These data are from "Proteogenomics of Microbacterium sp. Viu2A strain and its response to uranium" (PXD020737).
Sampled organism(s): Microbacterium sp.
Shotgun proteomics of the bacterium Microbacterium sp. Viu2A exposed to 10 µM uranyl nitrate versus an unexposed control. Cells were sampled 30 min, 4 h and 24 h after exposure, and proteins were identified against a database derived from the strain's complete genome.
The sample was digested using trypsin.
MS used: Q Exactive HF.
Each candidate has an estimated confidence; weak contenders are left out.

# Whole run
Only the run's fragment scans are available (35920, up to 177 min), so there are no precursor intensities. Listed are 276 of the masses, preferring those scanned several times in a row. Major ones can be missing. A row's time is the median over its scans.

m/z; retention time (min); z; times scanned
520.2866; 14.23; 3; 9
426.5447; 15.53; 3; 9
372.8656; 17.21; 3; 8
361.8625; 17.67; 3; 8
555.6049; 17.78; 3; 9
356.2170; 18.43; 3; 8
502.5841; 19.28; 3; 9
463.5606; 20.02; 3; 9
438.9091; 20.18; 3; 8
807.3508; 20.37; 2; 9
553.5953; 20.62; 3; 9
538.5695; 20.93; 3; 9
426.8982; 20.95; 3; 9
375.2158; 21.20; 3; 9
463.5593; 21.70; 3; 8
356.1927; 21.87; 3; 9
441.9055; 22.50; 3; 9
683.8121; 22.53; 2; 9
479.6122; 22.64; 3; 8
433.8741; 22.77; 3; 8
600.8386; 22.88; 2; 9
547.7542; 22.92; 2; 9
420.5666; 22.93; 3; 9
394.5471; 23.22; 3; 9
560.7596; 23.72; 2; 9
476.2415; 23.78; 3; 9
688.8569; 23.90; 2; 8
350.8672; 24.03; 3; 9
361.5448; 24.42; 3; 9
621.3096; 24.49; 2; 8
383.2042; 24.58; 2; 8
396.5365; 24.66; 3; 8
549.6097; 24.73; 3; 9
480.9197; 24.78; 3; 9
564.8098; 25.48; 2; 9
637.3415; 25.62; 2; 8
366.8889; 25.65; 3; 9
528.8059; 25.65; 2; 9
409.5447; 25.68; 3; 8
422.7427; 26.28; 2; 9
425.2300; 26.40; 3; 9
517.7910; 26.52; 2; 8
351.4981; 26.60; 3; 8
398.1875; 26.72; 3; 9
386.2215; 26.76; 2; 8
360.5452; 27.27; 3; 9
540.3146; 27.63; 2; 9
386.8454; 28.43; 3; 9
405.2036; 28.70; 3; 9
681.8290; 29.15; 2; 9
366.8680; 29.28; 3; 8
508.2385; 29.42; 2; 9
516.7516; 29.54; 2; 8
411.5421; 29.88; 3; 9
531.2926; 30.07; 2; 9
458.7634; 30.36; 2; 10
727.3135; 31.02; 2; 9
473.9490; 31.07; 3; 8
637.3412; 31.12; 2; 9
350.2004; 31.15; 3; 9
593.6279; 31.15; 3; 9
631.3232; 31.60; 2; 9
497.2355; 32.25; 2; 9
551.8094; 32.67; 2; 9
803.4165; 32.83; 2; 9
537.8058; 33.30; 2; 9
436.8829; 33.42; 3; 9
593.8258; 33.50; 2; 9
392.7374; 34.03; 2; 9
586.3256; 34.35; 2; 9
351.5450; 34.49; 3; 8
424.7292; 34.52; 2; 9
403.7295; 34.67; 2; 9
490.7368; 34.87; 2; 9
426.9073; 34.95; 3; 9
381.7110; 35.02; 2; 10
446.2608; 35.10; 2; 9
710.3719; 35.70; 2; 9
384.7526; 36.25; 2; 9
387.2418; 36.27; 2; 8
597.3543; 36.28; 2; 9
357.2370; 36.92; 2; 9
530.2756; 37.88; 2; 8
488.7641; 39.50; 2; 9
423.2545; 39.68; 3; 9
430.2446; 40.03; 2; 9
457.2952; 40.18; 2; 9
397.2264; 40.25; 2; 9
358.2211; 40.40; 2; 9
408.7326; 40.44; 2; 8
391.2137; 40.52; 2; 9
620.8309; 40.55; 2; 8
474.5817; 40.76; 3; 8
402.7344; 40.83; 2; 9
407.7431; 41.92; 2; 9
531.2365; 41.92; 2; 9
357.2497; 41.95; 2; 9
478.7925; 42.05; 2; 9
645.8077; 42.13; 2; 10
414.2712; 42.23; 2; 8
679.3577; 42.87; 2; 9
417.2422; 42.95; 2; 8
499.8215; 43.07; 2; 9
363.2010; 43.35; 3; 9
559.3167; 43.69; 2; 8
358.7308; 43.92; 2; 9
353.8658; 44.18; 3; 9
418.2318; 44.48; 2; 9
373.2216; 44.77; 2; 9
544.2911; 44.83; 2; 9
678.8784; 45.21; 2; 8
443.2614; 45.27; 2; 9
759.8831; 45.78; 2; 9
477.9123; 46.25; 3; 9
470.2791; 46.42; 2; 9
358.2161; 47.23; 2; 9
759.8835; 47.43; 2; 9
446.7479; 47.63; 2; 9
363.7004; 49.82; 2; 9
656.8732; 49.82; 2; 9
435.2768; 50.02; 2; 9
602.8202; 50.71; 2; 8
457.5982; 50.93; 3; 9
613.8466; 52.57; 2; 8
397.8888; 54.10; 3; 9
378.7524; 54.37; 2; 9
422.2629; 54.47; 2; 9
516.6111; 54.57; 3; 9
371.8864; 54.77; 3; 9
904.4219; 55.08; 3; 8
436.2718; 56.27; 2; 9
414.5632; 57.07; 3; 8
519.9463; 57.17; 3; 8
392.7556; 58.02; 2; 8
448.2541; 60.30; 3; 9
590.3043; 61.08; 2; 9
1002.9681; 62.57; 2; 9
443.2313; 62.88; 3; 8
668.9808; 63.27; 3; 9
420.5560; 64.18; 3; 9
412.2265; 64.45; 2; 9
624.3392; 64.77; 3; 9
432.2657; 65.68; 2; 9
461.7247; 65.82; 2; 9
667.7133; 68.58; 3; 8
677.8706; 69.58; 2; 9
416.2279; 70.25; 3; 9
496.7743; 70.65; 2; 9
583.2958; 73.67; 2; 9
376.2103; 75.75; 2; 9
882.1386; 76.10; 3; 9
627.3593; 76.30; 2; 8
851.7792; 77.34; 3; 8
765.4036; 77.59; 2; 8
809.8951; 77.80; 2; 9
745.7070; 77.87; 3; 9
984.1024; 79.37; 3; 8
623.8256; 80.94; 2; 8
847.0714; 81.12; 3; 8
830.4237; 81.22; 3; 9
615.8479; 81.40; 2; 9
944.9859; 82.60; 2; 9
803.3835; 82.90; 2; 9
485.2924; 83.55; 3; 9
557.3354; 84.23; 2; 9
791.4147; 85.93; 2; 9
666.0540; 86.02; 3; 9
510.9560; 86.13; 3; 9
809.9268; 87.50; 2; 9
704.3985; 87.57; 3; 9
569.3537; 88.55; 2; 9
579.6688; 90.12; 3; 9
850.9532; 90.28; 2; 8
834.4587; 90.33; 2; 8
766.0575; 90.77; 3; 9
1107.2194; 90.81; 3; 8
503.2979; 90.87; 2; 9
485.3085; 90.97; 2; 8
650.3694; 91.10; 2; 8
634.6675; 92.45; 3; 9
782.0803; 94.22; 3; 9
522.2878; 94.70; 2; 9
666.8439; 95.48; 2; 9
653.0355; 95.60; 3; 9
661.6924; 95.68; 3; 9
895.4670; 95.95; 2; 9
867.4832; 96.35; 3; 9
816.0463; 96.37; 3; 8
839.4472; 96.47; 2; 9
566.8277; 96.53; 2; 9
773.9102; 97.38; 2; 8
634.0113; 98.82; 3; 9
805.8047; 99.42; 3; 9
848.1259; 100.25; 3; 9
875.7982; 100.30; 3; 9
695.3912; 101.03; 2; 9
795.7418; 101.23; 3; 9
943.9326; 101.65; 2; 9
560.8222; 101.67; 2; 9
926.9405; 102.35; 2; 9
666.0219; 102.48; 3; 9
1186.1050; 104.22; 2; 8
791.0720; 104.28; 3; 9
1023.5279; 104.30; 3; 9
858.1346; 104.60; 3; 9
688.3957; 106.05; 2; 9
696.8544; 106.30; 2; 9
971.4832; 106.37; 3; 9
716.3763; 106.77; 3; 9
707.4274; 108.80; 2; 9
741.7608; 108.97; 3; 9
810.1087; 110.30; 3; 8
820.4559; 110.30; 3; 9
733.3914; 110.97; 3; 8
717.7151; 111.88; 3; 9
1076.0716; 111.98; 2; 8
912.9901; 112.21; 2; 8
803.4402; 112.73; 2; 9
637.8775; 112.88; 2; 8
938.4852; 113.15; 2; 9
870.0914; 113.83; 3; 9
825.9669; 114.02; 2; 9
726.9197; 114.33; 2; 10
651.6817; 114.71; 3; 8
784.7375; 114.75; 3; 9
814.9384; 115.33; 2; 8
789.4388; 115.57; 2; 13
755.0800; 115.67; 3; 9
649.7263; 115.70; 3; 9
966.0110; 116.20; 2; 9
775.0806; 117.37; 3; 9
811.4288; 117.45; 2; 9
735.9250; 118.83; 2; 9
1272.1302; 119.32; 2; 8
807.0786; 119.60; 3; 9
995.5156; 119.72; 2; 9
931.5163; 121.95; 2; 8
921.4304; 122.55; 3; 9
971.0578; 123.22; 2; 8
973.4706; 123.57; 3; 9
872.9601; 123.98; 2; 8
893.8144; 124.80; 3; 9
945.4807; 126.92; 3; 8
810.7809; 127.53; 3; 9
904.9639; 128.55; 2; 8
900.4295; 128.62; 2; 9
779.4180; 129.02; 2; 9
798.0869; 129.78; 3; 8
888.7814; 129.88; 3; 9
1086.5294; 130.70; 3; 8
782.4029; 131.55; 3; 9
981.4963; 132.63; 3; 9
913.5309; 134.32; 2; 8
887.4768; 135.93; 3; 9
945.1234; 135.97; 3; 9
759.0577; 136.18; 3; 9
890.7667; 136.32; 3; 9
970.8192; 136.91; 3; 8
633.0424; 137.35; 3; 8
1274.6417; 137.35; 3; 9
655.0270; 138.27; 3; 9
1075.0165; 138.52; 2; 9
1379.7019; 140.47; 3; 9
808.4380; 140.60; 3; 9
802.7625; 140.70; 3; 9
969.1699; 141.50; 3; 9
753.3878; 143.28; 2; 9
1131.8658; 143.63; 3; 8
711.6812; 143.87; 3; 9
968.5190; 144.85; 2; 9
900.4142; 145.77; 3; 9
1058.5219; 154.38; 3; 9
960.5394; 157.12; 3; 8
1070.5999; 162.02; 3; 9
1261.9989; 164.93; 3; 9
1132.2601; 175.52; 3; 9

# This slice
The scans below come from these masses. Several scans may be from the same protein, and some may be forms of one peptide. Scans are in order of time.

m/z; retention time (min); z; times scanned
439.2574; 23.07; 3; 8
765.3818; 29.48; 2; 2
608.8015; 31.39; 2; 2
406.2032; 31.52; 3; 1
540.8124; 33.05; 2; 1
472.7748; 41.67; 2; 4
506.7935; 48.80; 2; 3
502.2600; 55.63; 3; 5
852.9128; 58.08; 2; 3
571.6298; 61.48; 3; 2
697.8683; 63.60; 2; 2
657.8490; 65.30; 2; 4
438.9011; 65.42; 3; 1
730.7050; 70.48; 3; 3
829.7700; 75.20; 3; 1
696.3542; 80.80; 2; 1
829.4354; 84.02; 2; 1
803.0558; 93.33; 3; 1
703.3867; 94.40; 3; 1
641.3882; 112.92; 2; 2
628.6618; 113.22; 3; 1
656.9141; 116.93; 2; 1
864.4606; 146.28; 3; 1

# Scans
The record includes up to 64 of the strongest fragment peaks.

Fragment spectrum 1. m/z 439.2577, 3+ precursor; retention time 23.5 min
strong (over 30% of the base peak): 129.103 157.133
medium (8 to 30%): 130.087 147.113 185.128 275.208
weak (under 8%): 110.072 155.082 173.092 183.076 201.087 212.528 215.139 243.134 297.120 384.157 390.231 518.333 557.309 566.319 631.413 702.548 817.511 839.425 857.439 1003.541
Candidate peptides: {"ALEANSVLKDKK": "high, 99%"}
Explained peaks:
mz,ion
129.10,y1-H2O
130.09,y1-NH3
147.11,y1
157.13,a2
173.09,int EA-CO
183.08,int EA-H2O
185.13,b2
201.09,int EA
215.14,int LE-CO
243.13,int LE
275.21,y2
390.23,y3
518.33,y4
557.31,y10-H2O++
566.32,y10++
631.41,y5
817.51,y7

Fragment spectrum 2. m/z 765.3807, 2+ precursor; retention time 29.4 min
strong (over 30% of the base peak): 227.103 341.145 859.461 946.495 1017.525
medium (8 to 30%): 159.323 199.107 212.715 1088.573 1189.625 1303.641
Candidate peptides: {"PENTAASPASQTLSR": "fairly high, 90%"}
Explained peaks:
mz,ion
199.11,a2
227.10,b2
341.15,b3
859.46,y8
946.50,y9
1017.53,y10
1088.57,y11
1189.63,y12
1303.64,y13

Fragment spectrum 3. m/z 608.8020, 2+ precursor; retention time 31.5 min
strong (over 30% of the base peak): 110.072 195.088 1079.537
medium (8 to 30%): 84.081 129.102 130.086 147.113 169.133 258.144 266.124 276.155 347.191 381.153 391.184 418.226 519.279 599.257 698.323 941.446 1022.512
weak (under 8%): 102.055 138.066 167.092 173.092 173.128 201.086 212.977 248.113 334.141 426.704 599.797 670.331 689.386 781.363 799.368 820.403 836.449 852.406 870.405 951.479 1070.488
Candidate peptides: {"HGADFAVTAAEK": "high, 99%"}
Explained peaks:
mz,ion
84.08,K-NH3 immonium
102.06,E immonium
110.07,H immonium
129.10,y1-H2O
130.09,y1-NH3
147.11,y1
167.09,a2
173.09,int TA
195.09,b2
201.09,int AE
248.11,b3-H2O
258.14,y2-H2O
266.12,b3
276.16,y2
334.14,int ADF
347.19,y3
381.15,b4
391.18,b8-H2O++
418.23,y4
426.70,b9-H2O++
519.28,y5
599.26,b6
599.80,precursor-H2O++
670.33,a7
689.39,y7
698.32,b7
781.36,b8-H2O
799.37,b8
836.45,y8
852.41,b9-H2O
870.41,b9
941.45,b10
951.48,y9
1022.51,y10
1070.49,b11
1079.54,y11

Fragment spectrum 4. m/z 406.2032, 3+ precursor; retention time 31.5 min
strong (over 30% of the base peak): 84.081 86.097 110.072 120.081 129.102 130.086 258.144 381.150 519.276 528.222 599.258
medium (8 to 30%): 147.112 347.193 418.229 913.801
Same neutral mass as scan 3, at another charge and at about the same time. The peaks in common include scan 3's b4, b6, y1, y3, y4 and y5.
Candidate peptides: {"HGADFAVTAAEK": "high, 99%"}
Explained peaks:
mz,ion
84.08,K-NH3 immonium
110.07,H immonium
120.08,F immonium
129.10,y1-H2O
130.09,y1-NH3
147.11,y1
258.14,y2-H2O
347.19,y3
381.15,b4
418.23,y4
519.28,y5
528.22,b5
599.26,b6

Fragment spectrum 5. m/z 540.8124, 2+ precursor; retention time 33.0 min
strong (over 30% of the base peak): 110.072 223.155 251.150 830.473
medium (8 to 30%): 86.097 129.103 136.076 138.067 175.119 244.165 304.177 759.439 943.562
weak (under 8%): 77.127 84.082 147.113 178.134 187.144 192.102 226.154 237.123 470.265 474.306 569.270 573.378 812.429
Candidate peptides: {"HIAGEVIVSR": "high, 99%"}
Explained peaks:
mz,ion
86.10,L/I immonium
110.07,H immonium
175.12,y1
223.16,a2
251.15,b2
304.18,b3-H2O
474.31,y4
573.38,y5
759.44,y7
830.47,y8
943.56,y9

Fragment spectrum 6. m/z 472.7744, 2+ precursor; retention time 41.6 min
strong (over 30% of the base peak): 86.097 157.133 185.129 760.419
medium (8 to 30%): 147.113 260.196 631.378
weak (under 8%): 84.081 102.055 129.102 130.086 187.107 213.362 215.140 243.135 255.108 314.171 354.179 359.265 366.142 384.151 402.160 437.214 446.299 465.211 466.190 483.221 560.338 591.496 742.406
Compared with scan 1, the neutral mass is about 371.22 Da lighter. The peaks in common include scan 1's b2 and y1. Shifted by that mass: that scan's y5 to 260.20 (y2 here), y7 to 446.30 (y4 here).
Candidate peptides: {"ALEANSVLK": "high, 99%"}
Explained peaks:
mz,ion
84.08,K-NH3 immonium
86.10,L/I immonium
102.06,E immonium
129.10,y1-H2O
130.09,y1-NH3
147.11,y1
157.13,a2
185.13,b2
187.11,int SV
215.14,y4-NH3++
243.14,int LE
260.20,y2
314.17,b3
359.27,y3
402.16,int EANS
446.30,y4
560.34,y5
631.38,y6
742.41,y7-H2O
760.42,y7

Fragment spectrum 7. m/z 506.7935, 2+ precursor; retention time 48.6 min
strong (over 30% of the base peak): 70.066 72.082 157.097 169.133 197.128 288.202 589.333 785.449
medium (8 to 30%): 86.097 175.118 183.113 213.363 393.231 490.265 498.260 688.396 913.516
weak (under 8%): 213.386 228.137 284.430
Candidate peptides: {"VGAPVVSDIR": "high, 99%"}
Explained peaks:
mz,ion
70.07,P immonium
72.08,V immonium
86.10,L/I immonium
157.10,b2
169.13,int PV-CO
175.12,y1
197.13,int PV
228.14,b3
288.20,y2
393.23,y7++
490.27,y4
498.26,int PVVSD
589.33,y5
688.40,y6
785.45,y7
913.52,y9

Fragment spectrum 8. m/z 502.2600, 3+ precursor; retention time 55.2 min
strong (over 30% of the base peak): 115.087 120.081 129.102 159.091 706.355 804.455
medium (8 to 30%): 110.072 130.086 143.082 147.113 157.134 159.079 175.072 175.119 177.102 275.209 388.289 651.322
Candidate peptides: unknown

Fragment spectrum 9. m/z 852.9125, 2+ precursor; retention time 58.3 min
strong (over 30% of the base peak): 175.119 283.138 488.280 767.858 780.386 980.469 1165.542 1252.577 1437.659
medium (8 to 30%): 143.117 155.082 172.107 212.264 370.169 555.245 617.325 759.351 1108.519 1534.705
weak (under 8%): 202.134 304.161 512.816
Candidate peptides: {"VAPGQSGQEAYEALER": "high, 99%"}
Explained peaks:
mz,ion
143.12,a2
155.08,int PG
175.12,y1
283.14,int PGQ
304.16,y2
370.17,int PGQS
488.28,y4
617.33,y5
759.35,y14-NH3++
767.86,y14++
780.39,y6
980.47,y8
1108.52,y9
1165.54,y10
1252.58,y11
1437.66,y13
1534.71,y14

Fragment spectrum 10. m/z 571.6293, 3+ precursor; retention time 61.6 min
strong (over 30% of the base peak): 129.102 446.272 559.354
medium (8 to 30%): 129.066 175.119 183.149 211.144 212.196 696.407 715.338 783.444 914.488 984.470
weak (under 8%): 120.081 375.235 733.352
Candidate peptides: {"GAADDKAGIMSHIASIR": "high, 99%"}
Explained peaks:
mz,ion
129.07,b2
175.12,y1
375.24,y3
446.27,y4
559.35,y5
783.44,y7
914.49,y8

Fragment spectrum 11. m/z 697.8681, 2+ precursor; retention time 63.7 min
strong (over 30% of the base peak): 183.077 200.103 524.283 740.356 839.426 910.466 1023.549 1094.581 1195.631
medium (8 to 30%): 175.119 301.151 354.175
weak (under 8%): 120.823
Candidate peptides: {"AQTALAVTDTTFR": "high, 99%"}
Explained peaks:
mz,ion
175.12,y1
183.08,b2-NH3
200.10,b2
301.15,b3
354.18,b4-H2O
524.28,y4
740.36,y6
839.43,y7
910.47,y8
1023.55,y9
1094.58,y10
1195.63,y11

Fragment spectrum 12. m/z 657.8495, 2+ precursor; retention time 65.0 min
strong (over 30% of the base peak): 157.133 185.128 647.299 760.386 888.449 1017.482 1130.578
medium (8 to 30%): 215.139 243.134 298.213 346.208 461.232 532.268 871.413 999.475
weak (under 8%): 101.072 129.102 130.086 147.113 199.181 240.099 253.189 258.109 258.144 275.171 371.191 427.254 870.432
Candidate peptides: {"ALIEQLDADAQK": "high, 99%"}
Explained peaks:
mz,ion
101.07,Q immonium
129.10,y1-H2O
130.09,y1-NH3
147.11,y1
157.13,a2
185.13,b2
215.14,int IE-CO
240.10,int EQ-H2O
243.13,int IE
258.11,int EQ
258.14,y2-NH3
275.17,y2
298.21,b3
346.21,y3
371.19,int IEQ
427.25,b4
461.23,y4
532.27,y5
647.30,y6
760.39,y7
870.43,y8-H2O
871.41,y8-NH3
888.45,y8
999.48,y9-H2O
1017.48,y9
1130.58,y10

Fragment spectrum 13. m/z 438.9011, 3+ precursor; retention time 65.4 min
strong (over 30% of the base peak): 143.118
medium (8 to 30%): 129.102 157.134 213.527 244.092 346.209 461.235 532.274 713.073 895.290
The same neutral mass as scan 12, in a different charge state and at about the same time. Recurring here: that scan's y3, y4 and y5.
Candidate peptides: {"ALIEQLDADAQK": "fairly high, 90%"}
Explained peaks:
mz,ion
129.10,y1-H2O
157.13,a2
346.21,y3
461.24,y4
532.27,y5

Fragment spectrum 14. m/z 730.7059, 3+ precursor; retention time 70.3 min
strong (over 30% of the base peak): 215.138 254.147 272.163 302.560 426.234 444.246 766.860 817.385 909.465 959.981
Candidate peptides: {"TGLTAITADDEAALAGTSAERR": "low, 60%"}
Explained peaks:
mz,ion
215.14,int LT
254.15,b3-H2O
272.16,b3
426.23,b5-H2O
444.25,b5
766.86,y15++
817.39,y16++
909.47,y18++
959.98,y19++

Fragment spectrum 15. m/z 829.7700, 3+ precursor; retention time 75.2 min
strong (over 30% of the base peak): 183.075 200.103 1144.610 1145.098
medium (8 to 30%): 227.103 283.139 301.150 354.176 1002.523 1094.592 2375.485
Candidate peptides: {"AQTALAVTDTTFRDAHQSLLATR": "low, 60%"}
Explained peaks:
mz,ion
183.08,b2-NH3
200.10,b2
283.14,b3-H2O
301.15,b3
354.18,b4-H2O
1144.61,y21++

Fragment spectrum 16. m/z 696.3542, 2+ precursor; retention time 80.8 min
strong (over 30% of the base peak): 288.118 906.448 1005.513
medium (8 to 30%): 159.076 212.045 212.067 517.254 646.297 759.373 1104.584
Candidate peptides: {"TGEVVFIEMNPR": "high, 99%"}
Explained peaks:
mz,ion
159.08,b2
288.12,b3
517.25,y4
646.30,y5
759.37,y6
906.45,y7
1005.51,y8
1104.58,y9

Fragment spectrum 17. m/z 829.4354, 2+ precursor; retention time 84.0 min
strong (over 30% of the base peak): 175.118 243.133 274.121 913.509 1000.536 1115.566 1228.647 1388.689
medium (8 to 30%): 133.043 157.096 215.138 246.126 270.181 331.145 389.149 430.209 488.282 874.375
Candidate peptides: {"GVIC[Carbamidomethyl]LDSPSGAIVVDR": "high, 99%"}
Explained peaks:
mz,ion
133.04,C(cam) immonium
157.10,b2
175.12,y1
246.13,int IC[Carbamidomethyl]-CO
270.18,b3
274.12,int IC[Carbamidomethyl]
389.15,int C[Carbamidomethyl]LD
430.21,b4
488.28,y4
913.51,y9
1000.54,y10
1115.57,y11
1228.65,y12
1388.69,y13

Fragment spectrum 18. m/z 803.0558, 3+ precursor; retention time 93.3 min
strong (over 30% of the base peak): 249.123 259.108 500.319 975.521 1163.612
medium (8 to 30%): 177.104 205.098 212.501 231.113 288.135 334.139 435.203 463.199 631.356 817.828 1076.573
Candidate peptides: {"EFGFVTLDDGYSTGSSIMPQKK": "fairly high, 90%"}
Explained peaks:
mz,ion
177.10,int FG-CO
205.10,int FG
249.12,a2
259.11,b2-H2O
334.14,b3
463.20,b4-H2O
500.32,y4
631.36,y5
975.52,y9
1076.57,y10
1163.61,y11

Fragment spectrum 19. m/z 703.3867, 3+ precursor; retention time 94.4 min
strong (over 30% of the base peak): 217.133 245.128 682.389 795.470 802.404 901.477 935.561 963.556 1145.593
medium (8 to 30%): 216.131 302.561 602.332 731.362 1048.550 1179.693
Candidate peptides: {"LSRPLDLPAPFVAEQDLAR": "fairly high, 90%"}
Explained peaks:
mz,ion
217.13,int PF-CO
245.13,int PF
602.33,y5
682.39,b6
731.36,y6
795.47,b7
802.40,y7
901.48,y8
935.56,a9
963.56,b9
1048.55,y9
1145.59,y10

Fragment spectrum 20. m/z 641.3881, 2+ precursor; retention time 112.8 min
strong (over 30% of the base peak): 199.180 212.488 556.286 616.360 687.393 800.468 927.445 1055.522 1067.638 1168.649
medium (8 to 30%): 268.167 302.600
Candidate peptides: {"ITGPLIAWALAR": "fairly high, 90%"}
Explained peaks:
mz,ion
268.17,int GPL
616.36,y5
687.39,y6
800.47,y7
1067.64,y10

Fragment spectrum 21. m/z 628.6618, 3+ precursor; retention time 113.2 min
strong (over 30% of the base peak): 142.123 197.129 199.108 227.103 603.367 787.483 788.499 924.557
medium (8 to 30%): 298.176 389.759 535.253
Candidate peptides: {"LTTPEASEMHALLALMR": "low, 60%"}
Explained peaks:
mz,ion
197.13,b2-H2O
199.11,int TP
227.10,int PE
298.18,b3-H2O
603.37,y5
787.48,y7
924.56,y8

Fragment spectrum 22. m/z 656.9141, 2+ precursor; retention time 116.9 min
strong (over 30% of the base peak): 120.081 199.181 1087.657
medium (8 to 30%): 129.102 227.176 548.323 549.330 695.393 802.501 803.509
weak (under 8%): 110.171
Candidate peptides: {"LIGNLSGLLATLK": "low, 60%"}
Explained peaks:
mz,ion
129.10,y1-H2O
199.18,a2
227.18,b2
802.50,y8

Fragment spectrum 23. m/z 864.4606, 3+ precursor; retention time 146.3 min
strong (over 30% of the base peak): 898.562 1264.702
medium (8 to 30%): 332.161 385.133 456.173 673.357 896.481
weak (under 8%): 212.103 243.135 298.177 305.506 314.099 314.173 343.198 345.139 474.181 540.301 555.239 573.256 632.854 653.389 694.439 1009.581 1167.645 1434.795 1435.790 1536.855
Candidate peptides: {"ESDAAVLEAVATGIPSALSDLGHLVR": "fairly high, 90%"}
Explained peaks:
mz,ion
243.14,int LE
298.18,int IPS
314.10,b3-H2O
314.17,int LEA
343.20,int AVAT
345.14,int SDAA
385.13,b4-H2O
456.17,b5-H2O
474.18,b5
555.24,b6-H2O
573.26,b6
632.85,y12++
694.44,y6
896.48,y8
1009.58,y9
1167.65,y11
1264.70,y12
1434.80,y14
1435.79,y14 isotope

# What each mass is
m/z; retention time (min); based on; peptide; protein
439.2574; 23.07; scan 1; ALEANSVLKDKK; Iron-siderophore ABC transporter substrate-binding protein (A0AAJ6APB2)
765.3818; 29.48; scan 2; PENTAASPASQTLSR; IclR family transcriptional regulator (A0ACD4B9I3)
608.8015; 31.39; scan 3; HGADFAVTAAEK; murE
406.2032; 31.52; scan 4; HGADFAVTAAEK; murE
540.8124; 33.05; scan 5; HIAGEVIVSR; murE
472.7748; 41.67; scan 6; ALEANSVLK; Iron-siderophore ABC transporter substrate-binding protein (A0AAJ6APB2)
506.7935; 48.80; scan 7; VGAPVVSDIR; anmK
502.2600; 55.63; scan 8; unknown; -
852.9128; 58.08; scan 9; VAPGQSGQEAYEALER; a variant or close relative of Dipeptidase (A0ACD4B9U6)
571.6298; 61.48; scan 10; GAADDKAGIMSHIASIR; Dipeptidase (A0ACD4B9U6)
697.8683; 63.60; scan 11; AQTALAVTDTTFR; Pyruvate carboxylase (A0AAD3X5Q4)
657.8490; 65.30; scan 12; ALIEQLDADAQK; Iron-siderophore ABC transporter substrate-binding protein (A0AAJ6APB2)
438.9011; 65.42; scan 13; ALIEQLDADAQK; Iron-siderophore ABC transporter substrate-binding protein (A0AAJ6APB2)
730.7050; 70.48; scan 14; TGLTAITADDEAALAGTSAERR (uncertain); Pyruvate carboxylase (A0AAD3X5Q4), if the peptide is right
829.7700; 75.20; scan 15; AQTALAVTDTTFRDAHQSLLATR (uncertain); Pyruvate carboxylase (A0AAD3X5Q4), if the peptide is right
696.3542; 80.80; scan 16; TGEVVFIEMNPR; Pyruvate carboxylase (A0AAD3X5Q4)
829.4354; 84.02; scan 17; GVIC[Carbamidomethyl]LDSPSGAIVVDR; murE
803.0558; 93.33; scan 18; EFGFVTLDDGYSTGSSIMPQKK; argH
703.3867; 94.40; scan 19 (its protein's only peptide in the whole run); LSRPLDLPAPFVAEQDLAR; gcvPA (rests on one peptide)
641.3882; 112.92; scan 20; ITGPLIAWALAR; YihY/virulence factor BrkB family protein (A0AAJ5SEQ2)
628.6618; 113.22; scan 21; LTTPEASEMHALLALMR (uncertain); murE, if the peptide is right
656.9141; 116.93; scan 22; LIGNLSGLLATLK (uncertain); argH, if the peptide is right
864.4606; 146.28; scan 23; ESDAAVLEAVATGIPSALSDLGHLVR; Dipeptidase (A0ACD4B9U6)

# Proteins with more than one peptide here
- Scans 1, 6, 12 and 13: 3 peptides of Iron-siderophore ABC transporter substrate-binding protein (PWF71_01890, A0AAJ6APB2, Microbacterium maritypicum). These scans cover residues 187-210 of its 341 residues.
- Scans 3, 4, 5 and 17: 3 peptides of UDP-N-acetylmuramyl-tripeptide synthetase (murE, A0AAD3ZZK8, Microbacterium maritypicum). These scans cover residues 57-68, 155-164 and 245-260 of its 529 residues. Scan 21 may belong here too.
- Scans 9, 10 and 23: 3 peptides of Dipeptidase (NMQ05_07270, A0ACD4B9U6, Microbacterium maritypicum) or of its close relatives.
- Scans 11 and 16: 2 peptides of Pyruvate carboxylase (F6W70_10440, A0AAD3X5Q4, Microbacterium maritypicum). These scans cover residues 285-296 and 525-537 of its 1135 residues. Scans 14 and 15 may belong here too.